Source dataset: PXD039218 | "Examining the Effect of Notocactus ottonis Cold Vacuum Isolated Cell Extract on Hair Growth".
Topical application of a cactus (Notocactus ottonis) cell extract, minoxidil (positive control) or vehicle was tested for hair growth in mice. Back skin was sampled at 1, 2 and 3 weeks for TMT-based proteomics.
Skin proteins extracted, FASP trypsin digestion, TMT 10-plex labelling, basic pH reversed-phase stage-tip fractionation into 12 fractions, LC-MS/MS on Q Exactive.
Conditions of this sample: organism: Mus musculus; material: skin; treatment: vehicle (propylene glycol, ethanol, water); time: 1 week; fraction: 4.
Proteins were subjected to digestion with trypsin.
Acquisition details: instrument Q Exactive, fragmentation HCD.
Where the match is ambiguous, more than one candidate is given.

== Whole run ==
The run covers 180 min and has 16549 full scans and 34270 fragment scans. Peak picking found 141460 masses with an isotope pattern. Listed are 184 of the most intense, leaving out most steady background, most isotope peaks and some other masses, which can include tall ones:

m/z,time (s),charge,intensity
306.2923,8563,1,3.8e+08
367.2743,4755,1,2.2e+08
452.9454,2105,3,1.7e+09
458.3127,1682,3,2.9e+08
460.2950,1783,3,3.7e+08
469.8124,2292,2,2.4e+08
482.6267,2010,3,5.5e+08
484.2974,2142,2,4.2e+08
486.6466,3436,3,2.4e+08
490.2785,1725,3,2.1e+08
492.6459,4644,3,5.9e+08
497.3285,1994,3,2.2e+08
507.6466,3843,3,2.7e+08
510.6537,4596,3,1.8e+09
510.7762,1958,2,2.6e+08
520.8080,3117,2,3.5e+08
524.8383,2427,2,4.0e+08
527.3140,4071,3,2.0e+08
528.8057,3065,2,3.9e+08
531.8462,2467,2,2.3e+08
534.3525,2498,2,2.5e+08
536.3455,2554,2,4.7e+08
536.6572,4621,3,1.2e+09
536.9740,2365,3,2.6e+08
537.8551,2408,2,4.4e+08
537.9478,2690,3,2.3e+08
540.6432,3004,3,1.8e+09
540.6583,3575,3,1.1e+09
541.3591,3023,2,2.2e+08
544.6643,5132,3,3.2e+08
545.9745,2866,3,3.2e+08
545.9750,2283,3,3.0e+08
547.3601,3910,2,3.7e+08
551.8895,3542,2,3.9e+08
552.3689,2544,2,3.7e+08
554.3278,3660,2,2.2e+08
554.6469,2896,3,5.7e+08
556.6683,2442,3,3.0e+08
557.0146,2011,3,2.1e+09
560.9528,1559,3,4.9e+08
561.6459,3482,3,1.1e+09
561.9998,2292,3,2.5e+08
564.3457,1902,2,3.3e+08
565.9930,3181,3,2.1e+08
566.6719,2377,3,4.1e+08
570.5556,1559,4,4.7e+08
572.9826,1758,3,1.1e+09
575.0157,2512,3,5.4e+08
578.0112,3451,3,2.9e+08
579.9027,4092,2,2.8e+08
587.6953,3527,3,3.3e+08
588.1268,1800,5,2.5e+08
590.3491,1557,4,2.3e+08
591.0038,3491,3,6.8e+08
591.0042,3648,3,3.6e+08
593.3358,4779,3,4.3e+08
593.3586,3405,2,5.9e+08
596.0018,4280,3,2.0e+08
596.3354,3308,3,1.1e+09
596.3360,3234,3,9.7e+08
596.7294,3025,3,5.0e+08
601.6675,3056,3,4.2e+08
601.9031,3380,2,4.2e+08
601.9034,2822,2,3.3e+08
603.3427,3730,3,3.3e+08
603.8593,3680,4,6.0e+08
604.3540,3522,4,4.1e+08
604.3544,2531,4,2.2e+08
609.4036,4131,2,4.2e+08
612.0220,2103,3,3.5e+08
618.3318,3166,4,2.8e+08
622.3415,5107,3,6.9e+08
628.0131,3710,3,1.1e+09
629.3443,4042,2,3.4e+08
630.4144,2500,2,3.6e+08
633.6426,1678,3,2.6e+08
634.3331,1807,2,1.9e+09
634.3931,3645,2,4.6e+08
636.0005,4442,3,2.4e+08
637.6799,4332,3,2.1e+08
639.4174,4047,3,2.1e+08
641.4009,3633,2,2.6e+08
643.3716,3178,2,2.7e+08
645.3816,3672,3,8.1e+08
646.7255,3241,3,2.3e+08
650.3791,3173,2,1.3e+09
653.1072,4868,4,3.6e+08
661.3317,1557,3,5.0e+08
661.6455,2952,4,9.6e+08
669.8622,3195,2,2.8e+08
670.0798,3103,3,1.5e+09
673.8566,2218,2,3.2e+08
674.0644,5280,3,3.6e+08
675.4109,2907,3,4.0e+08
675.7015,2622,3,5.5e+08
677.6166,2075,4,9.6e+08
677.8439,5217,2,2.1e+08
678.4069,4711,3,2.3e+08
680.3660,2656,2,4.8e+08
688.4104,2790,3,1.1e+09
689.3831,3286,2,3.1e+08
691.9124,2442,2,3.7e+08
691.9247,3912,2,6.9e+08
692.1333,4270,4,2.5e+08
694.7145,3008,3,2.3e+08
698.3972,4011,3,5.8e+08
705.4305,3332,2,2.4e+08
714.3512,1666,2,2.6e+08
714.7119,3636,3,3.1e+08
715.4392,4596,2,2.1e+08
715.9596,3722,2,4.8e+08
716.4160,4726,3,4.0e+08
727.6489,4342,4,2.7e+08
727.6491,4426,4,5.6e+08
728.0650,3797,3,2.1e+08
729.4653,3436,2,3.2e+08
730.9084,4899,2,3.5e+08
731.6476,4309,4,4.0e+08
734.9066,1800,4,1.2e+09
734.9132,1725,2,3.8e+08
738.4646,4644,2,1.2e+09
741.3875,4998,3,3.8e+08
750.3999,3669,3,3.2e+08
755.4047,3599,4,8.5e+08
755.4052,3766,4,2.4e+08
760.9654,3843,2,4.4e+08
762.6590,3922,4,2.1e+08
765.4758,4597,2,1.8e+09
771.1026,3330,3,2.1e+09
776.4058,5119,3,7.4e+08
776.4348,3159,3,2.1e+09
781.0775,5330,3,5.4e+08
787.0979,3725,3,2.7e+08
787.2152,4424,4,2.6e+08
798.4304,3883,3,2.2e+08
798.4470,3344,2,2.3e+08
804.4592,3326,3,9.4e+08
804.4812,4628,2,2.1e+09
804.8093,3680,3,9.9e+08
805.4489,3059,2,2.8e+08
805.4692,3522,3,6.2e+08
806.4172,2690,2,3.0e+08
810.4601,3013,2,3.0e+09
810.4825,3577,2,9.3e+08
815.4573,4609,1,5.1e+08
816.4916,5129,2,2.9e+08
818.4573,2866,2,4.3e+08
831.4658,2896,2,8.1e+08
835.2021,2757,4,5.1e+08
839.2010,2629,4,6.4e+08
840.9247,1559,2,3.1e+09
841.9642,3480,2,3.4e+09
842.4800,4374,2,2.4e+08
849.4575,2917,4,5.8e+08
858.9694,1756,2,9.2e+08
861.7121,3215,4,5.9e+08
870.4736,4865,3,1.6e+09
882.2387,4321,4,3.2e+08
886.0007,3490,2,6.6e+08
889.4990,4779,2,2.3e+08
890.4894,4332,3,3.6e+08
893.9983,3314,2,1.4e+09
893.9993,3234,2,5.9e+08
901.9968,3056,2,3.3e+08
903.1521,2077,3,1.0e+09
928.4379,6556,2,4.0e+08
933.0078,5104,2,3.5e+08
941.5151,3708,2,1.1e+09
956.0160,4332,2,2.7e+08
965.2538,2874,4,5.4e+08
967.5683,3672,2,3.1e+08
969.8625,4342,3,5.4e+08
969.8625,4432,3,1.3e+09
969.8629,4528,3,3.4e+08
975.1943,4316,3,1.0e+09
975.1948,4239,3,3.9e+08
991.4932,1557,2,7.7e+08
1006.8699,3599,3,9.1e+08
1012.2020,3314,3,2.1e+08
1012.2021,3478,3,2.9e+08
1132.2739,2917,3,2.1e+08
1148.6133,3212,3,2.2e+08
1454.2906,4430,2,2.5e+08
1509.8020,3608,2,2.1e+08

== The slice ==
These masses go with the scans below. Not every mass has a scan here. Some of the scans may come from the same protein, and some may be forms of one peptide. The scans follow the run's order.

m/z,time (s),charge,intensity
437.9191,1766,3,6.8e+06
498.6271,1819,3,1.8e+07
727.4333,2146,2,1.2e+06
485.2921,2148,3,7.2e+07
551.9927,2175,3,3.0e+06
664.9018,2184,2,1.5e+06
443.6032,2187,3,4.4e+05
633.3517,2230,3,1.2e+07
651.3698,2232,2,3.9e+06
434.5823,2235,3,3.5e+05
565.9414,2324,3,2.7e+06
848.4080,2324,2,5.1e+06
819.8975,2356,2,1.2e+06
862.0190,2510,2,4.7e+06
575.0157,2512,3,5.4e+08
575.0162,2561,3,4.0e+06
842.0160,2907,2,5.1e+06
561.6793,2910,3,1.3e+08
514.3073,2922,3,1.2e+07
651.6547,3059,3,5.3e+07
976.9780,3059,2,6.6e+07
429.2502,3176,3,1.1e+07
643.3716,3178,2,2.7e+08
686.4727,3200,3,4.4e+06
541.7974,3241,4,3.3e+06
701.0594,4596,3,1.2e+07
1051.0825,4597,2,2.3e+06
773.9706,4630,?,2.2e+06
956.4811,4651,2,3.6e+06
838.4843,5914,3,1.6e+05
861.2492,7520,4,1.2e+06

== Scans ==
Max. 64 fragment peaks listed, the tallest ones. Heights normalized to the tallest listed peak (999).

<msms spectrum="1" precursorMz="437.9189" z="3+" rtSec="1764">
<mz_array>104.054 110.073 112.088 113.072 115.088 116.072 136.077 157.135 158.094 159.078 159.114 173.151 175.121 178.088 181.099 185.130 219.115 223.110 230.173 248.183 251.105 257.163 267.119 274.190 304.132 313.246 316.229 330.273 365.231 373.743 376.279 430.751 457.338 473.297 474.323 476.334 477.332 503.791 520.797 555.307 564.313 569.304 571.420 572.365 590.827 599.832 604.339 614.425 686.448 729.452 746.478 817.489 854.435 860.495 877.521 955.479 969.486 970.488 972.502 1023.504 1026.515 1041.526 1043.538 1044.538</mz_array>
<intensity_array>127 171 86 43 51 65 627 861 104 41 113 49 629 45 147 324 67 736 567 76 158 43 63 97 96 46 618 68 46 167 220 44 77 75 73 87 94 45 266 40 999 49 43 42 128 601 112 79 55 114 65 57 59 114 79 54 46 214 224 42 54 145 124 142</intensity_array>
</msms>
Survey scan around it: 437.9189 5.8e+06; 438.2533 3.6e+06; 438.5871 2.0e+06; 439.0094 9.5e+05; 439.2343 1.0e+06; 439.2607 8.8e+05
Fragment matches: 175.121 [y1 +R]; 274.190 [y2 +V]; 316.229 [y3++ +K[TMT6plex]]; 746.478 [y4 +D]; 373.743 [y4++]; 877.521 [y5 +M]; 520.797 [y6++ +Y]; 564.313 [y7++ +S]; 599.832 [y8++ +A]; 185.130 [b2 +LA]; 158.094 [y1-NH3]; 257.163 [y2-NH3]; 614.425 [y3-NH3]; 729.452 [y4-NH3]; 365.231 [y4-NH3++]; 860.495 [y5-NH3]; 430.751 [y5-NH3++]; 555.307 [y7-H2O++]; 590.827 [y8-H2O++]; 157.135 [a2]; 159.078 [int. AS]; 223.110 [int. SY-CO]; 251.105 [int. SY]; 457.338 [int. K[TMT6plex]V]; 473.297 [int. DK[TMT6plex]]; 572.365 [int. DK[TMT6plex]V]; 604.339 [int. MDK[TMT6plex]]; 104.054 [M immonium]; 112.088 [R-NH3 immonium]; 136.077 [Y immonium]; 230.173 [cleaved tag]
Top hit: LASYMDK[TMT6plex]VR
Probability: 99%
Protein: Keratin, type I cytoskeletal 10 (Krt10, P02535, Mus musculus) (or a close relative)

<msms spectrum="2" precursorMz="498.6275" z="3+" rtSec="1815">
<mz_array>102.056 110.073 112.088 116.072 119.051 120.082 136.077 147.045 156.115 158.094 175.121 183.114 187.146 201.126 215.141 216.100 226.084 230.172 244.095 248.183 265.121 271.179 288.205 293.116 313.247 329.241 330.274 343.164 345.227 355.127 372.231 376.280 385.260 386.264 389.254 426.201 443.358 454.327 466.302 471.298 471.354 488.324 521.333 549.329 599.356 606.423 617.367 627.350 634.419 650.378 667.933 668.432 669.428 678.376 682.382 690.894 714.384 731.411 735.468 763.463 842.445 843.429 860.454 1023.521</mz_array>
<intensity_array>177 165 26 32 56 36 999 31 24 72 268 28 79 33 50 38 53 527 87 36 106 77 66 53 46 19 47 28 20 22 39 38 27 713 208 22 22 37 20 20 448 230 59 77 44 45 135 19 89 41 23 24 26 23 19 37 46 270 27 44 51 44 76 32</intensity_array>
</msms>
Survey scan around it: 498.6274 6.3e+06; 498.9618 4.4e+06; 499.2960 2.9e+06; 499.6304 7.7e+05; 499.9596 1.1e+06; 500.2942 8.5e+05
Fragment matches: 175.121 [y1 +R]; 288.205 [y2 +L]; 389.254 [y3 +T]; 488.324 [y4 +V]; 617.367 [y5 +E]; 731.411 [y6 +N]; 860.454 [y7 +E]; 1023.521 [y8 +Y]; 690.894 [y9++ +K[TMT6plex]]; 471.354 [b2 +LK[TMT6plex]]; 634.419 [b3 +Y]; 763.463 [b4 +E]; 158.094 [y1-NH3]; 271.179 [y2-NH3]; 372.231 [y3-NH3]; 471.298 [y4-NH3]; 599.356 [y5-H2O]; 714.384 [y6-NH3]; 842.445 [y7-H2O]; 843.429 [y7-NH3]; 682.382 [y9-NH3++]; 454.327 [b2-NH3]; 443.358 [a2]; 606.423 [a3]; 735.468 [a4]; 183.114 [int. VT-H2O]; 187.146 [int. TL-CO]; 201.126 [int. VT]; 215.141 [int. TL]; 216.100 [int. EN-CO]; 226.084 [int. EN-H2O]; 244.095 [int. EN]; 265.121 [int. YE-CO]; 293.116 [int. YE]; 343.164 [int. NEV]; 521.333 [int. K[TMT6plex]Y]; 650.378 [int. K[TMT6plex]YE]; 102.056 [E immonium]; 112.088 [R-NH3 immonium]; 136.077 [Y immonium]; 230.172 [cleaved tag]
Top hit: LK[TMT6plex]YENEVTLR
Probability: 99%
Protein: Keratin, type I cytoskeletal 10 (Krt10, P02535, Mus musculus) (or a close relative)

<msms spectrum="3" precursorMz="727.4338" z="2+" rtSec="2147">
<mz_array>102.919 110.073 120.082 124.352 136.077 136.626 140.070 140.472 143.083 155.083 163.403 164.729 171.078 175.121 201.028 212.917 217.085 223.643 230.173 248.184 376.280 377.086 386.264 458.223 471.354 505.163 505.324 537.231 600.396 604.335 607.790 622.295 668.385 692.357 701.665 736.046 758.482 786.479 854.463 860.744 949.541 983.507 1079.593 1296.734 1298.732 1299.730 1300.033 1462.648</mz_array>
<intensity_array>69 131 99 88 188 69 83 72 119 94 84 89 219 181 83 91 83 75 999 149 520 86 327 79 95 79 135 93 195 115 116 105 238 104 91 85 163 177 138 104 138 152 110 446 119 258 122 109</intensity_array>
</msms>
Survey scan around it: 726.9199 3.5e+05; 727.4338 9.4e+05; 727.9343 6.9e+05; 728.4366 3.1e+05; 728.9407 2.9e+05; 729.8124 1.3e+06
Fragment matches: 376.280 [y1 +K[TMT6plex]]; 505.324 [y2 +E]; 668.385 [y3 +Y]; 854.463 [y4 +W]; 983.507 [y5 +E]; 471.354 [b2 +IK[TMT6plex]]; 600.396 [b3 +E]; 786.479 [b4 +W]; 949.541 [b5 +Y]; 758.482 [a4]; 136.077 [Y immonium]; 230.173 [cleaved tag]
Top hit: IK[TMT6plex]EWYEK[TMT6plex]
Probability: 98%
Protein: Keratin, type I cytoskeletal 10 (Krt10, P02535, Mus musculus) (or a close relative)

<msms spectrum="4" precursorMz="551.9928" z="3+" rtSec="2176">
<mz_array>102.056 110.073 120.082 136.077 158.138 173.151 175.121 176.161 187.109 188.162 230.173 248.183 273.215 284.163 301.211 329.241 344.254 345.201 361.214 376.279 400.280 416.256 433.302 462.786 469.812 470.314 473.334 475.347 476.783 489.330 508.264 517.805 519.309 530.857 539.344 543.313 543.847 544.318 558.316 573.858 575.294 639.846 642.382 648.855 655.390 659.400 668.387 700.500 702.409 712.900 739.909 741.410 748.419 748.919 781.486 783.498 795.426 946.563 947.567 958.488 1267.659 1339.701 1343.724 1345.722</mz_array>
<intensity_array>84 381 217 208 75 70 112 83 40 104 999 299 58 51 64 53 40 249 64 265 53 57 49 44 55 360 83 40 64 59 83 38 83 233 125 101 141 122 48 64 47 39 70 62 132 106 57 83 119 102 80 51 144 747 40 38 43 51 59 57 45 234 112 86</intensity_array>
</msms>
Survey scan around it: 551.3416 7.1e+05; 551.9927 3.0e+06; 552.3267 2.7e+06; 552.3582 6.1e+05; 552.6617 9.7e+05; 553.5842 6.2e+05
Fragment matches: 376.279 [y1 +K[TMT6plex]]; 539.344 [y2 +Y]; 702.409 [y3 +Y]; 573.858 [y5++ +SK[TMT6plex]]; 655.390 [y6++ +Y]; 345.201 [b1 +[TMT6plex]-D]; 508.264 [b2 +Y]; 476.783 [b4++ +SK[TMT6plex]]; 558.316 [b5++ +Y]; 639.846 [b6++ +Y]; 136.077 [Y immonium]; 230.173 [cleaved tag]
Top hit: [TMT6plex]-DYSK[TMT6plex]YYK[TMT6plex]
Probability: 98%
Protein: Keratin, type I cytoskeletal 10 (Krt10, P02535, Mus musculus) (or a close relative)

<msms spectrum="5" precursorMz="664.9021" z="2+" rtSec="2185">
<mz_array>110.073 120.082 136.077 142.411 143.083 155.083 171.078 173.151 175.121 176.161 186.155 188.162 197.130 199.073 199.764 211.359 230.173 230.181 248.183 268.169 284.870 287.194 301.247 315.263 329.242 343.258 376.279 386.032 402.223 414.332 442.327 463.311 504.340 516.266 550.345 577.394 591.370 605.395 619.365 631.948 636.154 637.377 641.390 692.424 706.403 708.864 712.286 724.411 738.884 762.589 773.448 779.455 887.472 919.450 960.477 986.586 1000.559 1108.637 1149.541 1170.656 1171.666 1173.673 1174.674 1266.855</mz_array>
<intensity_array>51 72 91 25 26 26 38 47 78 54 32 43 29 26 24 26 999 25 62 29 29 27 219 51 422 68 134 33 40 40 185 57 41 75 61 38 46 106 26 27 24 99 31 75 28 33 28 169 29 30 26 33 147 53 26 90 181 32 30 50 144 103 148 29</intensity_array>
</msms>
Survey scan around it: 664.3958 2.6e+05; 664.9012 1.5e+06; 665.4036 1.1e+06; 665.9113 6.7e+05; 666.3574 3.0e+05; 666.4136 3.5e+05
Fragment matches: 376.279 [y1 +K[TMT6plex]]; 463.311 [y2 +S]; 550.345 [y3 +S]; 637.377 [y4 +S]; 724.411 [y5 +S]; 887.472 [y6 +Y]; 1000.559 [y7 +L]; 329.242 [b1 +[TMT6plex]-V]; 442.327 [b2 +L]; 605.395 [b3 +Y]; 692.424 [b4 +S]; 779.455 [b5 +S]; 619.365 [y4-H2O]; 706.403 [y5-H2O]; 301.247 [a1]; 414.332 [a2]; 577.394 [a3]; 136.077 [Y immonium]; 230.173 [cleaved tag]
Top hit: [TMT6plex]-VLYSSSSK[TMT6plex]
Probability: 99%
Protein: Keratin, type I cytoskeletal 10 (Krt10, P02535, Mus musculus) (or a close relative)

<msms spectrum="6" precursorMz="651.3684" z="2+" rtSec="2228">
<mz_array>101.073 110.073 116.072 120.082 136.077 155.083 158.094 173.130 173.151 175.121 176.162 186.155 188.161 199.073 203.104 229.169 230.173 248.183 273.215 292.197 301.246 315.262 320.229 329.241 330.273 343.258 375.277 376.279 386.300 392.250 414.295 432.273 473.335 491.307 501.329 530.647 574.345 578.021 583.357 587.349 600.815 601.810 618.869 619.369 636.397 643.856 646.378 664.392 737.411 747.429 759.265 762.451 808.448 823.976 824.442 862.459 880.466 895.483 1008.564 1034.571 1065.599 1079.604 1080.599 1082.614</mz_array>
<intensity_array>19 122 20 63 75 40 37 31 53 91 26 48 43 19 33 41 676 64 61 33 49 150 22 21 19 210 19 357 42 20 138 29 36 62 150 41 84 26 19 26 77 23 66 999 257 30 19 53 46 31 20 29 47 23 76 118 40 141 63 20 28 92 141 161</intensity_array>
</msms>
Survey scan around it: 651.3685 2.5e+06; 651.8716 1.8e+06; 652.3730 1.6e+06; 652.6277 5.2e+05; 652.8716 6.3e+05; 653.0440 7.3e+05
Fragment matches: 376.279 [y1 +K[TMT6plex]]; 491.307 [y2 +D]; 343.258 [b1 +[TMT6plex]-L]; 414.295 [b2 +A]; 501.329 [b3 +S]; 664.392 [b4 +Y]; 574.345 [y3-CH4SO]; 737.411 [y4-CH4SO]; 824.442 [y5-CH4SO]; 895.483 [y6-CH4SO]; 646.378 [b4-H2O]; 747.429 [b5-CH4SO]; 862.459 [b6-CH4SO]; 315.262 [a1]; 386.300 [a2]; 473.335 [a3]; 636.397 [a4]; 619.369 [precursor-CH4SO++]; 136.077 [Y immonium]; 230.173 [cleaved tag]
Top hit: [TMT6plex]-LASYM[Oxidation]DK[TMT6plex]
Probability: 99%
Protein: Keratin, type I cytoskeletal 10 (Krt10, P02535, Mus musculus) (or a close relative)

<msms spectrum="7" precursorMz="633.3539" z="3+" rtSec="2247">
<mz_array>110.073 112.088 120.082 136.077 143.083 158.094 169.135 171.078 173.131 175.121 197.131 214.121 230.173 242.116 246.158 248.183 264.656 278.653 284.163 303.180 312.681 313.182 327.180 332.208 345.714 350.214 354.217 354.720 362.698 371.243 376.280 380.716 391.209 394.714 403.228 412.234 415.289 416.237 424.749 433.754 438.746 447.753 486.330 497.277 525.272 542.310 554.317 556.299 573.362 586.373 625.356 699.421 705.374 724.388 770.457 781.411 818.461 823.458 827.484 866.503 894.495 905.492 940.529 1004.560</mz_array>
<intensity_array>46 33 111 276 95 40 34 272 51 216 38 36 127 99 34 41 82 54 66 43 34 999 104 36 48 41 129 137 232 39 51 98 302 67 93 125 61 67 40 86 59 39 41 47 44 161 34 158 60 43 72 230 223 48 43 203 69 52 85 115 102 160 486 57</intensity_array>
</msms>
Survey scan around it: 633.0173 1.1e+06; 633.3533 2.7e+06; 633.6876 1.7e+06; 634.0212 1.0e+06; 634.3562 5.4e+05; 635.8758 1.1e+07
Fragment matches: 175.121 [y1 +R]; 1004.560 [y9]; 556.299 [b2 +[TMT6plex]-YY]; 781.411 [b4 +PQ]; 894.495 [b5 +L]; 158.094 [y1-NH3]; 625.356 [a3]; 866.503 [a5]; 112.088 [R-NH3 immonium]; 136.077 [Y immonium]; 230.173 [cleaved tag]
Top hit: [TMT6plex]-YYPQLM[Oxidation]SLVGNVLR
Probability: 35%
Runners-up: anything else (65%)
Protein: Glucose-fructose oxidoreductase domain-containing protein 2 (Gfod2, Q9CYH5, Mus musculus), if the peptide is right

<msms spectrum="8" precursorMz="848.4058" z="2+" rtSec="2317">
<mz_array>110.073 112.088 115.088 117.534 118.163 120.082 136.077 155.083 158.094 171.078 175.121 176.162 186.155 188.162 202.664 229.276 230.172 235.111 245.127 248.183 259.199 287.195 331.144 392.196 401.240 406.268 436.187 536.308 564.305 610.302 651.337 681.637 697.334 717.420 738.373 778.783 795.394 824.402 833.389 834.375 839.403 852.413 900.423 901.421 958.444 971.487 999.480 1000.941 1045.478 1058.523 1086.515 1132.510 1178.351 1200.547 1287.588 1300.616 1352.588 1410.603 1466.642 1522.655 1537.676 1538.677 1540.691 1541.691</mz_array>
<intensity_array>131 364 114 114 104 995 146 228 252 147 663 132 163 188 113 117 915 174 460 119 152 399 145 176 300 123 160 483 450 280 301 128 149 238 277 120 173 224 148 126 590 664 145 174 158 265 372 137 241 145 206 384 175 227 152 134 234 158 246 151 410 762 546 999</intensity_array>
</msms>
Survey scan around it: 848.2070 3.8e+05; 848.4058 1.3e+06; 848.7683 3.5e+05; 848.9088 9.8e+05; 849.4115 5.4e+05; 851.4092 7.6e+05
Fragment matches: 175.121 [y1 +R]; 610.302 [y6]; 697.334 [y7 +S]; 901.421 [y9 +GF]; 958.444 [y10 +G]; 1045.478 [y11 +S]; 1132.510 [y12 +S]; 1352.588 [y14 +GY]; 287.195 [b1 +[TMT6plex]-G]; 401.240 [b3 +GG]; 564.305 [b4 +Y]; 651.337 [b5 +S]; 738.373 [b6 +S]; 795.394 [b7 +G]; 852.413 [b8 +G]; 999.480 [b9 +F]; 1086.515 [b10 +S]; 1200.547 [b12 +GG]; 1287.588 [b13 +S]; 158.094 [y1-NH3]; 245.127 [y2-NH3]; 392.196 [y3-NH3]; 259.199 [a1]; 536.308 [a4]; 971.487 [a9]; 1058.523 [a10]; 839.403 [precursor-H2O++]; 235.111 [int. FS]; 112.088 [R-NH3 immonium]; 120.082 [F immonium]; 136.077 [Y immonium]; 230.172 [cleaved tag]
Top hit: [TMT6plex]-GGGYSSGGFSGGSFSR
Probability: 99%
Protein: Keratin, type I cytoskeletal 10 (Krt10, P02535, Mus musculus) (or a close relative)

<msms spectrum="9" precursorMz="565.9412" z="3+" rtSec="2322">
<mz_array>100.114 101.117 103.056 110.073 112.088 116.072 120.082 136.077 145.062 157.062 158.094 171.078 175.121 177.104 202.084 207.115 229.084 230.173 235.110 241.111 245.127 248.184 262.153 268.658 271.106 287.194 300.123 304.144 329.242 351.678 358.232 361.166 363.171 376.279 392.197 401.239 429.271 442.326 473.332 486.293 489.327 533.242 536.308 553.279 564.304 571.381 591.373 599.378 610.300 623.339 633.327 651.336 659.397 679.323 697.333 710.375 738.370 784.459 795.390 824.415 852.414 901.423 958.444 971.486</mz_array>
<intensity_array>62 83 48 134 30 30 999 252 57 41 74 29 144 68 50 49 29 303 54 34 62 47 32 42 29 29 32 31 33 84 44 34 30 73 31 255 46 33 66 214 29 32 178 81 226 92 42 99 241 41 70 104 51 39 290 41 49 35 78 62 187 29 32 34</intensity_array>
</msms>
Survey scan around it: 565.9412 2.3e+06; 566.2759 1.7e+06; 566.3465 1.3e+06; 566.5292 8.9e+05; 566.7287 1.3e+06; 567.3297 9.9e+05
The same neutral mass as scan 8, at another charge and at about the same time. Shared peaks include that scan's b6, b7, b8, y1, y6, y7, y9 and y10.
Fragment matches: 175.121 [y1 +R]; 262.153 [y2 +S]; 553.279 [y5 +GSF]; 610.300 [y6 +G]; 697.333 [y7 +S]; 901.423 [y9 +GF]; 958.444 [y10 +G]; 287.194 [b1 +[TMT6plex]-G]; 401.239 [b3 +GG]; 564.304 [b4 +Y]; 651.336 [b5 +S]; 738.370 [b6 +S]; 795.390 [b7 +G]; 852.414 [b8 +G]; 158.094 [y1-NH3]; 245.127 [y2-NH3]; 392.197 [y3-NH3]; 679.323 [y7-H2O]; 633.327 [b5-H2O]; 536.308 [a4]; 623.339 [a5]; 710.375 [a6]; 824.415 [a8]; 145.062 [int. SG]; 202.084 [int. SGG]; 207.115 [int. FS-CO]; 235.110 [int. FS]; 112.088 [R-NH3 immonium]; 120.082 [F immonium]; 136.077 [Y immonium]; 230.173 [cleaved tag]
Top hit: [TMT6plex]-GGGYSSGGFSGGSFSR
Probability: 99%
Protein: Keratin, type I cytoskeletal 10 (Krt10, P02535, Mus musculus) (or a close relative)

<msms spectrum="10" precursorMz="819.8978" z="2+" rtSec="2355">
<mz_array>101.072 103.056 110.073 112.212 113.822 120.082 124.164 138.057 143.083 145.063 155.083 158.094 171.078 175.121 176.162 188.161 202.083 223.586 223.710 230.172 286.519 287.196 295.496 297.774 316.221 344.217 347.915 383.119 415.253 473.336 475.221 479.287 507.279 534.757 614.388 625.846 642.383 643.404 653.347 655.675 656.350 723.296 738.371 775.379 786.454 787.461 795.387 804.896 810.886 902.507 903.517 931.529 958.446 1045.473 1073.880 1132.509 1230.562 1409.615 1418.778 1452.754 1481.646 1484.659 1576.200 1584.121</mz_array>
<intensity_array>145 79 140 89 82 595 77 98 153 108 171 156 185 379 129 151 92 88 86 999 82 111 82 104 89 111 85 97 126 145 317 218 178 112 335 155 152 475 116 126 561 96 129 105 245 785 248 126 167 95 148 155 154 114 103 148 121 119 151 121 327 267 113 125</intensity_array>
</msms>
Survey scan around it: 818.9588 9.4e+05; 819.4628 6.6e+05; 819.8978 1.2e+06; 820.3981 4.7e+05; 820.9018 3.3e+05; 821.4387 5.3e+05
Compared with scan 8, this peptide measures about 57.02 Da lighter. Recurring here: scan 8's b1, y1, y10, y11 and y12. Moved by the same mass: that scan's b3 to 344.217 (b2 here), b4 to 507.279 (b3 here), b7 to 738.371 (b6 here), b8 to 795.387 (b7 here), b13 to 1230.562 (b12 here).
Fragment matches: 175.121 [y1 +R]; 958.446 [y10]; 1045.473 [y11 +S]; 1132.509 [y12 +S]; 287.196 [b1 +[TMT6plex]-G]; 344.217 [b2 +G]; 507.279 [b3 +Y]; 738.371 [b6 +SSG]; 795.387 [b7 +G]; 1230.562 [b12]; 158.094 [y1-NH3]; 316.221 [a2]; 479.287 [a3]; 810.886 [precursor-H2O++]; 202.083 [int. SGG]; 120.082 [F immonium]; 230.172 [cleaved tag]
Top hit: [TMT6plex]-GGYSSGGFSGGSFSR
Probability: 99%
Protein: Keratin, type I cytoskeletal 10 (Krt10, P02535, Mus musculus) (or a close relative)

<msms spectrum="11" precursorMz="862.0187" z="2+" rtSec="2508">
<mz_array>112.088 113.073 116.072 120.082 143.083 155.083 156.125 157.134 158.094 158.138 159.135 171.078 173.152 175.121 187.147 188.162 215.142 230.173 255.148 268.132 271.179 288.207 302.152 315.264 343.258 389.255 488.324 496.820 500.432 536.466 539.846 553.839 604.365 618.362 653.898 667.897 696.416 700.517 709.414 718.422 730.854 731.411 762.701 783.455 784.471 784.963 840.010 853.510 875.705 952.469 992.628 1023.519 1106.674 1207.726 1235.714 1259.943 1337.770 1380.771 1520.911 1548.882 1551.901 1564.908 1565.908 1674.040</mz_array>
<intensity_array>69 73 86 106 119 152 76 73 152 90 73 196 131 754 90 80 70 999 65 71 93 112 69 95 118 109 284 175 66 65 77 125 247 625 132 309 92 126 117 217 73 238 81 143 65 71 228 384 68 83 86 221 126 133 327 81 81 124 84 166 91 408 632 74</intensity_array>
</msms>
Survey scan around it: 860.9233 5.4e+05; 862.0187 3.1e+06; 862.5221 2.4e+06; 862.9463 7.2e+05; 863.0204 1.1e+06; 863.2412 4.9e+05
Against scan 2, the neutral mass is about 229.16 Da heavier. The peaks in common include that scan's y1, y2, y3, y4, y6 and y8. Shifted by that mass: that scan's b2 to 700.517, b4 to 992.628.
Fragment matches: 175.121 [y1 +R]; 288.207 [y2 +L]; 389.255 [y3 +T]; 488.324 [y4 +V]; 731.411 [y6 +NE]; 1023.519 [y8 +YE]; 1380.771 [y9 +K[TMT6plex]]; 343.258 [b1 +[TMT6plex]-L]; 700.517 [b2 +K[TMT6plex]]; 992.628 [b4 +YE]; 1106.674 [b5 +N]; 553.839 [b5++]; 1235.714 [b6 +E]; 618.362 [b6++]; 667.897 [b7++ +V]; 718.422 [b8++ +T]; 158.094 [y1-NH3]; 271.179 [y2-NH3]; 709.414 [b8-H2O++]; 315.264 [a1]; 1207.726 [a6]; 853.510 [precursor-NH3++]; 187.147 [int. TL-CO]; 215.142 [int. TL]; 112.088 [R-NH3 immonium]; 230.173 [cleaved tag]
Top hit: [TMT6plex]-LK[TMT6plex]YENEVTLR
Probability: 99%
Protein: Keratin, type I cytoskeletal 10 (Krt10, P02535, Mus musculus) (or a close relative)

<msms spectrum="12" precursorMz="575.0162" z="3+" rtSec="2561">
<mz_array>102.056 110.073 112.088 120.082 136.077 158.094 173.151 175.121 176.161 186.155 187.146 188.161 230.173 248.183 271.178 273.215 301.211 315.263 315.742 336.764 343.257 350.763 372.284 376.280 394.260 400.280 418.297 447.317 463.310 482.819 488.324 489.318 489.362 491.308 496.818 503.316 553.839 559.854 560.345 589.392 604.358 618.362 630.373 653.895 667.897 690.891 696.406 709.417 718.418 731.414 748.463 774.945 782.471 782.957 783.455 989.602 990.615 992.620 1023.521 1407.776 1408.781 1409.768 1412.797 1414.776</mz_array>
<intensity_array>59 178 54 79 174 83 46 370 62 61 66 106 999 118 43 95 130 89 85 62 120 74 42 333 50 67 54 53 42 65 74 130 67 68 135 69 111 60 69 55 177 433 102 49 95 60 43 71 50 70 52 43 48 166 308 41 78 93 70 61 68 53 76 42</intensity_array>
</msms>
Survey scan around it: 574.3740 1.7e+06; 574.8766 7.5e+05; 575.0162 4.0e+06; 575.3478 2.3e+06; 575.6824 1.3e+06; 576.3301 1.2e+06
Same neutral mass as scan 11, in a different charge state. The peaks in common include scan 11's b5++, b6++, b7++, b8++, y1, y4, y6 and y8.
Fragment matches: 175.121 [y1 +R]; 488.324 [y4 +VTL]; 731.414 [y6 +NE]; 1023.521 [y8 +YE]; 690.891 [y9++ +K[TMT6plex]]; 343.257 [b1 +[TMT6plex]-L]; 350.763 [b2++ +K[TMT6plex]]; 992.620 [b4 +YE]; 496.818 [b4++]; 553.839 [b5++ +N]; 618.362 [b6++ +E]; 667.897 [b7++ +V]; 718.418 [b8++ +T]; 158.094 [y1-NH3]; 271.178 [y2-NH3]; 709.417 [b8-H2O++]; 315.263 [a1]; 102.056 [E immonium]; 112.088 [R-NH3 immonium]; 136.077 [Y immonium]; 230.173 [cleaved tag]
Top hit: [TMT6plex]-LK[TMT6plex]YENEVTLR
Probability: 99%
Protein: Keratin, type I cytoskeletal 10 (Krt10, P02535, Mus musculus) (or a close relative)

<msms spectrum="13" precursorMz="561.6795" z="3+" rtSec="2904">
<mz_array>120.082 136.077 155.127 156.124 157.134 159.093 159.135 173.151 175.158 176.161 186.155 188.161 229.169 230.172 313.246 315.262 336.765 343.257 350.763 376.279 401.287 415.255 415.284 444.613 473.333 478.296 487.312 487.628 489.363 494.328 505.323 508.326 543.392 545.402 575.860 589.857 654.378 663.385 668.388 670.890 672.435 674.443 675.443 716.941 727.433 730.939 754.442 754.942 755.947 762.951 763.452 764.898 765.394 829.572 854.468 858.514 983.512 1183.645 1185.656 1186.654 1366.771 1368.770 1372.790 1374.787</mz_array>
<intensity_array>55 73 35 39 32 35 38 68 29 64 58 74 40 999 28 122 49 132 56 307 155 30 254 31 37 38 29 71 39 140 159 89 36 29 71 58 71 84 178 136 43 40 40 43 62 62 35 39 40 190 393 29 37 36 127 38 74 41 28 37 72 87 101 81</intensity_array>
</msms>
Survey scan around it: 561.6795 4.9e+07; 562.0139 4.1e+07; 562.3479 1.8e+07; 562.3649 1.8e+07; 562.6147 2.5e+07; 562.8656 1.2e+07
Against scan 3, this peptide measures about 229.16 Da heavier. Recurring here: that scan's y1, y2, y3, y4 and y5.
Fragment matches: 376.279 [y1 +K[TMT6plex]]; 505.323 [y2 +E]; 668.388 [y3 +Y]; 854.468 [y4 +W]; 983.512 [y5 +E]; 670.890 [y6++ +K[TMT6plex]]; 343.257 [b1 +[TMT6plex]-I]; 350.763 [b2++ +K[TMT6plex]]; 415.284 [b3++ +E]; 508.326 [b4++ +W]; 589.857 [b5++ +Y]; 654.378 [b6++ +E]; 487.312 [y2-H2O]; 315.262 [a1]; 136.077 [Y immonium]; 159.093 [W immonium]; 230.172 [cleaved tag]
Top hit: [TMT6plex]-IK[TMT6plex]EWYEK[TMT6plex]
Probability: 99%
Protein: Keratin, type I cytoskeletal 10 (Krt10, P02535, Mus musculus) (or a close relative)

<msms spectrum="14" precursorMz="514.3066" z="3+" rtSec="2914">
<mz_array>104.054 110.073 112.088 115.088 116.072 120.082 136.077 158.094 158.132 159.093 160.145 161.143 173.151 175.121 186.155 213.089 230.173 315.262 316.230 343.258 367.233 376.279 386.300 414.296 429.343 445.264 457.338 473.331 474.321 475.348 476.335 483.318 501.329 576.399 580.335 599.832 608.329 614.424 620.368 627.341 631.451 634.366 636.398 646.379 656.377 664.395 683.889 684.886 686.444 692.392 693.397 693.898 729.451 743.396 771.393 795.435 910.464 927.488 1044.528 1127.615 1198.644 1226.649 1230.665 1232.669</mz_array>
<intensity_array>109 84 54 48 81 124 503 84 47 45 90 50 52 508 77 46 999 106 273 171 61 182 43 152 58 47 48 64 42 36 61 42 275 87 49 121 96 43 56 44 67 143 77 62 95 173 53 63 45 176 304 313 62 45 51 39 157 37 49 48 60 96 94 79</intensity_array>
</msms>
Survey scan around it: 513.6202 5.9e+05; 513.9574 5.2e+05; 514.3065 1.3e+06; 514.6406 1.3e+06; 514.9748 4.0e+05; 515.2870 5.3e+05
Against scan 1, this peptide measures about 229.16 Da heavier. Recurring here: that scan's y1, y3++ and y8++. Shifted by that mass: that scan's b2 to 414.296.
Fragment matches: 175.121 [y1 +R]; 631.451 [y3 +K[TMT6plex]V]; 316.230 [y3++]; 1127.615 [y7]; 599.832 [y8++ +A]; 343.258 [b1 +[TMT6plex]-L]; 414.296 [b2 +A]; 501.329 [b3 +S]; 664.395 [b4 +Y]; 795.435 [b5 +M]; 910.464 [b6 +D]; 634.366 [b7++ +K[TMT6plex]]; 158.094 [y1-NH3]; 614.424 [y3-NH3]; 729.451 [y4-NH3]; 483.318 [b3-H2O]; 646.379 [b4-H2O]; 315.262 [a1]; 386.300 [a2]; 473.331 [a3]; 636.398 [a4]; 429.343 [int. K[TMT6plex]V-CO]; 457.338 [int. K[TMT6plex]V]; 104.054 [M immonium]; 112.088 [R-NH3 immonium]; 136.077 [Y immonium]; 230.173 [cleaved tag]
Top hit: [TMT6plex]-LASYMDK[TMT6plex]VR
Probability: 99%
Protein: Keratin, type I cytoskeletal 10 (Krt10, P02535, Mus musculus) (or a close relative)

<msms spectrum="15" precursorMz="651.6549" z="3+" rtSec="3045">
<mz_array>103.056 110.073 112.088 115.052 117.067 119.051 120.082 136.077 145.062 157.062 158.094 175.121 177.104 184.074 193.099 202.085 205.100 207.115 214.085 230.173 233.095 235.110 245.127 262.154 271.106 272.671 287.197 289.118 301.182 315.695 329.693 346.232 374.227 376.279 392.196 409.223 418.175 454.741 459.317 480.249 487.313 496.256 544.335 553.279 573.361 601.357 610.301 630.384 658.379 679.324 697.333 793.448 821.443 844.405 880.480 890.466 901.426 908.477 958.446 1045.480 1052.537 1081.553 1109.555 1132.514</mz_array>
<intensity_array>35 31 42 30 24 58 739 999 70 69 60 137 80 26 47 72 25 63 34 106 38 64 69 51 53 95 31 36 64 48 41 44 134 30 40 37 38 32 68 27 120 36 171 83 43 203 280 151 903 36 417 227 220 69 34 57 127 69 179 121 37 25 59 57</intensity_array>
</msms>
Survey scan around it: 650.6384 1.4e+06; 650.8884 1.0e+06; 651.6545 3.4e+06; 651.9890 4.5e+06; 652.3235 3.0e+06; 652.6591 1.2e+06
Relative to scan 9, the neutral mass is about 257.14 Da heavier. Recurring here: scan 9's b1, y1, y2, y5, y6, y7, y9 and y10. Moved by the same mass: scan 9's b3 to 658.379 (b6 here), b4 to 821.443 (b7 here), b5 to 908.477 (b8 here), b7 to 1052.537 (b10 here), b8 to 1109.555 (b11 here).
Fragment matches: 175.121 [y1 +R]; 262.154 [y2 +S]; 409.223 [y3 +F]; 496.256 [y4 +S]; 553.279 [y5 +G]; 610.301 [y6 +G]; 697.333 [y7 +S]; 844.405 [y8 +F]; 901.426 [y9 +G]; 958.446 [y10 +G]; 1045.480 [y11 +S]; 1132.514 [y12 +S]; 287.197 [b1 +[TMT6plex]-G]; 374.227 [b2 +S]; 487.313 [b3 +L]; 544.335 [b4 +G]; 601.357 [b5 +G]; 658.379 [b6 +G]; 821.443 [b7 +Y]; 908.477 [b8 +S]; 1052.537 [b10 +SG]; 1109.555 [b11 +G]; 158.094 [y1-NH3]; 245.127 [y2-NH3]; 392.196 [y3-NH3]; 679.324 [y7-H2O]; 890.466 [b8-H2O]; 346.232 [a2]; 459.317 [a3]; 573.361 [a5]; 630.384 [a6]; 793.448 [a7]; 880.480 [a8]; 1081.553 [a11]; 115.052 [int. GG]; 117.067 [int. SG-CO]; 145.062 [int. SG]; 177.104 [int. GF-CO]; 184.074 [int. SGG-H2O]; 202.085 [int. SGG]; 205.100 [int. GF]; 207.115 [int. FS-CO]; 235.110 [int. FS]; 289.118 [int. SSGG]; 112.088 [R-NH3 immonium]; 120.082 [F immonium]; 136.077 [Y immonium]; 230.173 [cleaved tag]
Top hit: [TMT6plex]-GSLGGGYSSGGFSGGSFSR
Probability: 99%
Protein: Keratin, type I cytoskeletal 10 (Krt10, P02535, Mus musculus) (or a close relative)

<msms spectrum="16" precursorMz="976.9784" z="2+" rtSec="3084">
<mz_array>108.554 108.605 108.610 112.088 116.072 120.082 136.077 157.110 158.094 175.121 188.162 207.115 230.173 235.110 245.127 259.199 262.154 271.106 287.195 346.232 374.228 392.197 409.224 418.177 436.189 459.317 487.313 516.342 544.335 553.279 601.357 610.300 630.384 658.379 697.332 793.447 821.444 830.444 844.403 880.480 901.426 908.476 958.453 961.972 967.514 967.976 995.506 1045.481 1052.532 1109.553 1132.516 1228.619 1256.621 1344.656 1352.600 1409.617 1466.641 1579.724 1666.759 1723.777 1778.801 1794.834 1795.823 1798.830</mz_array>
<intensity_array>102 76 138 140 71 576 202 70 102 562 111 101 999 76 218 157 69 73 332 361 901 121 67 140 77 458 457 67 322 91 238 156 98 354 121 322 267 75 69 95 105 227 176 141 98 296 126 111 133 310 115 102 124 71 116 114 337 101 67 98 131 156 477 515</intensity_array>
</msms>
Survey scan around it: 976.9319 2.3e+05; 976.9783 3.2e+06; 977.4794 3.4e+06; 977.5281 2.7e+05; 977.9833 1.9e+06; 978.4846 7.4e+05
Same neutral mass as scan 15, in a different charge state. The peaks in common include scan 15's y5, y6, y7, y8, y9, y10, y11 and y12.
Fragment matches: 175.121 [y1 +R]; 262.154 [y2 +S]; 409.224 [y3 +F]; 553.279 [y5 +GS]; 610.300 [y6 +G]; 697.332 [y7 +S]; 844.403 [y8 +F]; 901.426 [y9 +G]; 958.453 [y10 +G]; 1045.481 [y11 +S]; 1132.516 [y12 +S]; 1352.600 [y14 +GY]; 1409.617 [y15 +G]; 1466.641 [y16 +G]; 1579.724 [y17 +L]; 1666.759 [y18 +S]; 287.195 [b1 +[TMT6plex]-G]; 374.228 [b2 +S]; 487.313 [b3 +L]; 544.335 [b4 +G]; 601.357 [b5 +G]; 658.379 [b6 +G]; 821.444 [b7 +Y]; 908.476 [b8 +S]; 995.506 [b9 +S]; 1052.532 [b10 +G]; 1109.553 [b11 +G]; 1256.621 [b12 +F]; 157.110 [y1-H2O]; 158.094 [y1-NH3]; 245.127 [y2-NH3]; 392.197 [y3-NH3]; 259.199 [a1]; 346.232 [a2]; 459.317 [a3]; 516.342 [a4]; 630.384 [a6]; 793.447 [a7]; 880.480 [a8]; 967.514 [a9]; 967.976 [precursor-H2O++]; 207.115 [int. FS-CO]; 235.110 [int. FS]; 112.088 [R-NH3 immonium]; 120.082 [F immonium]; 136.077 [Y immonium]; 230.173 [cleaved tag]
Top hit: [TMT6plex]-GSLGGGYSSGGFSGGSFSR
Probability: 99%
Protein: Keratin, type I cytoskeletal 10 (Krt10, P02535, Mus musculus) (or a close relative)

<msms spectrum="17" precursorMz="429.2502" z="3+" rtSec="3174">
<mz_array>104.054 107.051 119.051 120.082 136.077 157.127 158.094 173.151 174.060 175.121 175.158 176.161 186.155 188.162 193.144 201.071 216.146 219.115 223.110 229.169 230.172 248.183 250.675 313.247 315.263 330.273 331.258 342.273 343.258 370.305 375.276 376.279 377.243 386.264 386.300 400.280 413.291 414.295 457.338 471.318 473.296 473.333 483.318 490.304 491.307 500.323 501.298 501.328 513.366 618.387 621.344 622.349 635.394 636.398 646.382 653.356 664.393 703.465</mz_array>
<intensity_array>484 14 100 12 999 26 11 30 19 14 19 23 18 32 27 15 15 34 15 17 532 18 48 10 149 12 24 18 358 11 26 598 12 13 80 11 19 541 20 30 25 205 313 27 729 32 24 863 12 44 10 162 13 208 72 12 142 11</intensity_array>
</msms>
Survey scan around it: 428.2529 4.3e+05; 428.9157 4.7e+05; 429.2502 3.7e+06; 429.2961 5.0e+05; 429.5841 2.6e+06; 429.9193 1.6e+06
Relative to scan 6, this peptide measures about 15.99 Da lighter. Recurring here: that scan's b1, b2, b3, b4, y1 and y2.
Fragment matches: 376.279 [y1 +K[TMT6plex]]; 491.307 [y2 +D]; 622.349 [y3 +M]; 343.258 [b1 +[TMT6plex]-L]; 414.295 [b2 +A]; 501.328 [b3 +S]; 664.393 [b4 +Y]; 473.296 [y2-H2O]; 483.318 [b3-H2O]; 646.382 [b4-H2O]; 315.263 [a1]; 386.300 [a2]; 473.333 [a3]; 636.398 [a4]; 104.054 [M immonium]; 136.077 [Y immonium]; 230.172 [cleaved tag]
Top hit: [TMT6plex]-LASYMDK[TMT6plex]
Probability: 99%
Protein: Keratin, type I cytoskeletal 10 (Krt10, P02535, Mus musculus) (or a close relative)

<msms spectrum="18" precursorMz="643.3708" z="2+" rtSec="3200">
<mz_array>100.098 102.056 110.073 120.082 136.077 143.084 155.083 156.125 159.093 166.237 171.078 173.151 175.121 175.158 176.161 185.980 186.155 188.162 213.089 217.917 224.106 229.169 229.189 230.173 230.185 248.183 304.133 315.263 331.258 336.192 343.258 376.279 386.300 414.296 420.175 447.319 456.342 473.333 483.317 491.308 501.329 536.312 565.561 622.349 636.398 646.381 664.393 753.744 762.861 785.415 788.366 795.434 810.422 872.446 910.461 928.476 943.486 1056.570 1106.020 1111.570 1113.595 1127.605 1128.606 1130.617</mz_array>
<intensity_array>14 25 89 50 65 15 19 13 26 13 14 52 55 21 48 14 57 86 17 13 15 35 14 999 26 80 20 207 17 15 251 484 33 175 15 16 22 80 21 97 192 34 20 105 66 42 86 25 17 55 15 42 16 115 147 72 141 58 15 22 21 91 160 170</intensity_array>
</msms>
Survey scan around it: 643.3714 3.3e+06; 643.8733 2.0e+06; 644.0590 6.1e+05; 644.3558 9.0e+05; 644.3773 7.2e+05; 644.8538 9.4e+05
The same neutral mass as scan 17, at another charge and at about the same time. The peaks in common include scan 17's b1, b2, b3, b4, y1, y2 and y3.
Fragment matches: 376.279 [y1 +K[TMT6plex]]; 491.308 [y2 +D]; 622.349 [y3 +M]; 785.415 [y4 +Y]; 872.446 [y5 +S]; 943.486 [y6 +A]; 343.258 [b1 +[TMT6plex]-L]; 414.296 [b2 +A]; 501.329 [b3 +S]; 664.393 [b4 +Y]; 795.434 [b5 +M]; 910.461 [b6 +D]; 483.317 [b3-H2O]; 646.381 [b4-H2O]; 315.263 [a1]; 386.300 [a2]; 473.333 [a3]; 636.398 [a4]; 136.077 [Y immonium]; 230.173 [cleaved tag]
Top hit: [TMT6plex]-LASYMDK[TMT6plex]
Probability: 99%
Protein: Keratin, type I cytoskeletal 10 (Krt10, P02535, Mus musculus) (or a close relative)

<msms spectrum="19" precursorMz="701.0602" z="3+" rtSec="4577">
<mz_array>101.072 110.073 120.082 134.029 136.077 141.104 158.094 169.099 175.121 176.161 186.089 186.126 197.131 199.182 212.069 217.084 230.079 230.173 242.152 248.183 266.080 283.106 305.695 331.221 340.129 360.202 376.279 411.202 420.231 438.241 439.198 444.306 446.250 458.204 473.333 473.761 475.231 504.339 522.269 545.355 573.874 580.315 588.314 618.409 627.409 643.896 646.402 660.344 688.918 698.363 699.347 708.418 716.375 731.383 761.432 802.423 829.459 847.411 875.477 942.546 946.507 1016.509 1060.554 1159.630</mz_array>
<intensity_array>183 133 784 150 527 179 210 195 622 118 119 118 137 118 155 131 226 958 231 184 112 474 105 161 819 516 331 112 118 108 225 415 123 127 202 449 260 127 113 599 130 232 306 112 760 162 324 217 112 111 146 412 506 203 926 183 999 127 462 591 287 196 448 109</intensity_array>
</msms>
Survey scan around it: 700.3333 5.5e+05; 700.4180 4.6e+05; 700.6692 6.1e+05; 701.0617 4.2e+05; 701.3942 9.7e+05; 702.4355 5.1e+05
Fragment matches: 175.121 [y1 +R]; 360.202 [y3 +NA]; 475.231 [y4 +D]; 588.314 [y5 +I]; 716.375 [y6 +Q]; 829.459 [y7 +L]; 942.546 [y8 +L]; 331.221 [b1 +[TMT6plex]-T]; 444.306 [b2 +L]; 545.355 [b3 +T]; 646.402 [b4 +T]; 761.432 [b5 +D]; 875.477 [b6 +N]; 946.507 [b7 +A]; 1060.554 [b8 +N]; 1159.630 [b9 +V]; 158.094 [y1-NH3]; 458.204 [y4-NH3]; 698.363 [y6-H2O]; 699.347 [y6-NH3]; 618.409 [a4]; 186.089 [int. NA]; 217.084 [int. TD]; 230.079 [int. DN]; 242.152 [int. LQ]; 101.072 [Q immonium]; 230.173 [cleaved tag]
Top hit: [TMT6plex]-TLTTDNANVLLQIDNAR
Probability: 99%
Protein: Keratin, type I cytoskeletal 10 (Krt10, P02535, Mus musculus) (or a close relative)

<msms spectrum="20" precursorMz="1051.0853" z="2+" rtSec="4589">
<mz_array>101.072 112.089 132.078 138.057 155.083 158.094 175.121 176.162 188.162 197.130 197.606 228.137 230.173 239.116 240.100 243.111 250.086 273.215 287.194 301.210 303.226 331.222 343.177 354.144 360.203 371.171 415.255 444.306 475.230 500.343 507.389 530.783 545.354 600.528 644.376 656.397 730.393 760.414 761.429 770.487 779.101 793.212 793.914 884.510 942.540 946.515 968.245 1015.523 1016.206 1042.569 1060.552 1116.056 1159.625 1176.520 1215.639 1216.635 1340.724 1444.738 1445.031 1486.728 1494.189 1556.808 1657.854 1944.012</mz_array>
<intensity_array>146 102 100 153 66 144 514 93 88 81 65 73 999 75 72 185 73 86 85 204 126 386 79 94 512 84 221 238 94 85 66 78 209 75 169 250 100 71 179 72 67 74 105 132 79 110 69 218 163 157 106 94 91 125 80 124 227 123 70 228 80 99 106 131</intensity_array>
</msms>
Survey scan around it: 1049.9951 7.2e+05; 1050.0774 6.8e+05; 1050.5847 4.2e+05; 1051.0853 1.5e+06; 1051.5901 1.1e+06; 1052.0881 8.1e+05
The same neutral mass as scan 19, at another charge and at about the same time. Recurring here: scan 19's b5, b7, b8, b9, y1, y3, y4 and y8.
Fragment matches: 175.121 [y1 +R]; 360.203 [y3 +NA]; 475.230 [y4 +D]; 942.540 [y8]; 1340.724 [y12]; 1556.808 [y14 +TD]; 1657.854 [y15 +T]; 331.222 [b1 +[TMT6plex]-T]; 444.306 [b2 +L]; 545.354 [b3 +T]; 761.429 [b5 +TD]; 946.515 [b7 +NA]; 1060.552 [b8 +N]; 1159.625 [b9 +V]; 158.094 [y1-NH3]; 343.177 [y3-NH3]; 303.226 [a1]; 1042.569 [precursor-NH3++]; 101.072 [Q immonium]; 112.089 [R-NH3 immonium]; 230.173 [cleaved tag]
Top hit: [TMT6plex]-TLTTDNANVLLQIDNAR
Probability: 99%
Protein: Keratin, type I cytoskeletal 10 (Krt10, P02535, Mus musculus) (or a close relative)

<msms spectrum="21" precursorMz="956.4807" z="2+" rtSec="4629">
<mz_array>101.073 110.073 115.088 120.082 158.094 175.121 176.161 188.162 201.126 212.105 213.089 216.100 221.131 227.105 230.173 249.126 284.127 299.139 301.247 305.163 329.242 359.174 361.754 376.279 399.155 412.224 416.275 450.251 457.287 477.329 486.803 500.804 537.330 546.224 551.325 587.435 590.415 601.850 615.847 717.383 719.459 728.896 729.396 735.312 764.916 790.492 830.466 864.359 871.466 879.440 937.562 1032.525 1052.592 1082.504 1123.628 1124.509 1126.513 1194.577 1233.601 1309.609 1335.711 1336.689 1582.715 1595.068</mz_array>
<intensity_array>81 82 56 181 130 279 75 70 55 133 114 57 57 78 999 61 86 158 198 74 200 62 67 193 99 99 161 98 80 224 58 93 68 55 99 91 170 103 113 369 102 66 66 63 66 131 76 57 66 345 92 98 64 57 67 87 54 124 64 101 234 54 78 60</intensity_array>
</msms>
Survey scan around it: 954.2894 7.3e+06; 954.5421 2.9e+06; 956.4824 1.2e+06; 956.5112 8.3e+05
Fragment matches: none
Top hit: not identified

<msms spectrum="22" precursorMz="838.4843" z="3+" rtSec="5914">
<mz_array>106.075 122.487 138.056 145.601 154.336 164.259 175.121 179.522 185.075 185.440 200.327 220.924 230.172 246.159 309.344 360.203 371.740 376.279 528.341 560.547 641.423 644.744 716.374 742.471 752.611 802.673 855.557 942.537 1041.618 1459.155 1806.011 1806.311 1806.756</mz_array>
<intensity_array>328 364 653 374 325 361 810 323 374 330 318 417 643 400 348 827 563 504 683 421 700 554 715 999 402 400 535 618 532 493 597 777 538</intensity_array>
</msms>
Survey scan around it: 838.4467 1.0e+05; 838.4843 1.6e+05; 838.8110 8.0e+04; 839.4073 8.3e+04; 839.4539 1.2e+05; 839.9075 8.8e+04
Fragment matches: 175.121 [y1 +R]; 246.159 [y2 +A]; 360.203 [y3 +N]; 716.374 [y6 +QID]; 942.537 [y8 +LL]; 1041.618 [y9 +V]; 528.341 [b3 +[TMT6plex]-GQI]; 641.423 [b4 +L]; 742.471 [b5 +T]; 855.557 [b6 +L]; 230.172 [cleaved tag]
Top hit: [TMT6plex]-GQILTLTTDNANVLLQIDNAR via the M+1 peak
Probability: 85%
Runners-up: anything else (15%)
Protein: Keratin, type I cytoskeletal 10 (Krt10, P02535, Mus musculus) (or a close relative)

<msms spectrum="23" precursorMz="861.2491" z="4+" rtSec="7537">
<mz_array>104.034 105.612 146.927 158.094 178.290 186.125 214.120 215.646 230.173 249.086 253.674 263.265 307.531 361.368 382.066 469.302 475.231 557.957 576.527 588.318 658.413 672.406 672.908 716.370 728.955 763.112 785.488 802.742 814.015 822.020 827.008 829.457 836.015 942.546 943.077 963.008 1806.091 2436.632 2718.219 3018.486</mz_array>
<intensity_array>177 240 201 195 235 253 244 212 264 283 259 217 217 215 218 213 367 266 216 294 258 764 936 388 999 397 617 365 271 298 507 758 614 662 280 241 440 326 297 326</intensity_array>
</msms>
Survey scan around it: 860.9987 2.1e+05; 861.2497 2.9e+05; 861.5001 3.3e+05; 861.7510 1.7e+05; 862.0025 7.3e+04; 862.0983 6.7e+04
Fragment matches: 475.231 [y4]; 588.318 [y5 +I]; 716.370 [y6 +Q]; 829.457 [y7 +L]; 942.546 [y8 +L]; 672.406 [b8++]; 728.955 [b9++ +I]; 785.488 [b10++ +L]; 836.015 [b11++ +T]; 943.077 [b13++ +LT]; 158.094 [y1-NH3]; 827.008 [b11-H2O++]; 186.125 [int. NV-CO]; 214.120 [int. NV]; 230.173 [cleaved tag]; 672.908 [b8++ isotope]
Top hit: [TMT6plex]-TIEDLK[TMT6plex]GQILTLTTDNANVLLQIDNAR via the M+1 peak
Probability: 85%
Runners-up: anything else (15%)
Protein: Keratin, type I cytoskeletal 10 (Krt10, P02535, Mus musculus) (or a close relative)

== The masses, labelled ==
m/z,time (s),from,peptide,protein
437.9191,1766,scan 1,LASYMDK[TMT6plex]VR,Krt10 (or a close relative)
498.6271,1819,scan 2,LK[TMT6plex]YENEVTLR,Krt10 (or a close relative)
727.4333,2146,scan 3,IK[TMT6plex]EWYEK[TMT6plex],Krt10 (or a close relative)
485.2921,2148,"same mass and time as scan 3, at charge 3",IK[TMT6plex]EWYEK[TMT6plex],Krt10 (or a close relative)
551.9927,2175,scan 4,[TMT6plex]-DYSK[TMT6plex]YYK[TMT6plex],Krt10 (or a close relative)
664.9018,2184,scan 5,[TMT6plex]-VLYSSSSK[TMT6plex],Krt10 (or a close relative)
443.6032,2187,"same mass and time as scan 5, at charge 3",[TMT6plex]-VLYSSSSK[TMT6plex],Krt10 (or a close relative)
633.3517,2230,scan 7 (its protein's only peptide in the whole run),[TMT6plex]-YYPQLM[Oxidation]SLVGNVLR (only a guess),"Gfod2, if the peptide is right (rests on one peptide)"
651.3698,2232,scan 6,[TMT6plex]-LASYM[Oxidation]DK[TMT6plex],Krt10 (or a close relative)
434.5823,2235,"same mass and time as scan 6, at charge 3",[TMT6plex]-LASYM[Oxidation]DK[TMT6plex],Krt10 (or a close relative)
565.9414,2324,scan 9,[TMT6plex]-GGGYSSGGFSGGSFSR,Krt10 (or a close relative)
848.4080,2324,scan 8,[TMT6plex]-GGGYSSGGFSGGSFSR,Krt10 (or a close relative)
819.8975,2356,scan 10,[TMT6plex]-GGYSSGGFSGGSFSR,Krt10 (or a close relative)
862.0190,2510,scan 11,[TMT6plex]-LK[TMT6plex]YENEVTLR,Krt10 (or a close relative)
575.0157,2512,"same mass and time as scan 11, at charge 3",[TMT6plex]-LK[TMT6plex]YENEVTLR,Krt10 (or a close relative)
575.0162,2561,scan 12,[TMT6plex]-LK[TMT6plex]YENEVTLR,Krt10 (or a close relative)
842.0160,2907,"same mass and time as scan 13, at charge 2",[TMT6plex]-IK[TMT6plex]EWYEK[TMT6plex],Krt10 (or a close relative)
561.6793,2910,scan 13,[TMT6plex]-IK[TMT6plex]EWYEK[TMT6plex],Krt10 (or a close relative)
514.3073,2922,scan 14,[TMT6plex]-LASYMDK[TMT6plex]VR,Krt10 (or a close relative)
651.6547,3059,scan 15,[TMT6plex]-GSLGGGYSSGGFSGGSFSR,Krt10 (or a close relative)
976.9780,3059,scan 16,[TMT6plex]-GSLGGGYSSGGFSGGSFSR,Krt10 (or a close relative)
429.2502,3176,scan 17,[TMT6plex]-LASYMDK[TMT6plex],Krt10 (or a close relative)
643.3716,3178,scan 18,[TMT6plex]-LASYMDK[TMT6plex],Krt10 (or a close relative)
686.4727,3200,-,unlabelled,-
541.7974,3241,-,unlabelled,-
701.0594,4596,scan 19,[TMT6plex]-TLTTDNANVLLQIDNAR,Krt10 (or a close relative)
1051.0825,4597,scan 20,[TMT6plex]-TLTTDNANVLLQIDNAR,Krt10 (or a close relative)
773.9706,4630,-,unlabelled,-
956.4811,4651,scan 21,unlabelled,-
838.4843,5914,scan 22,[TMT6plex]-GQILTLTTDNANVLLQIDNAR via the M+1 peak,Krt10 (or a close relative)
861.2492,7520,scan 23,[TMT6plex]-TIEDLK[TMT6plex]GQILTLTTDNANVLLQIDNAR via the M+1 peak,Krt10 (or a close relative)

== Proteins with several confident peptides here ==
- Scans 1, 2, 3, 4, 5, 6, 8, 9, 10, 11, 12, 13, 14, 15, 16, 17, 18, 19, 20, 22 and 23: 12 peptides of Keratin, type I cytoskeletal 10 (Krt10, P02535, Mus musculus). These scans cover residues 3-10, 33-51, 155-163, 176-182, 193-226 and 234-243 of its 570 residues.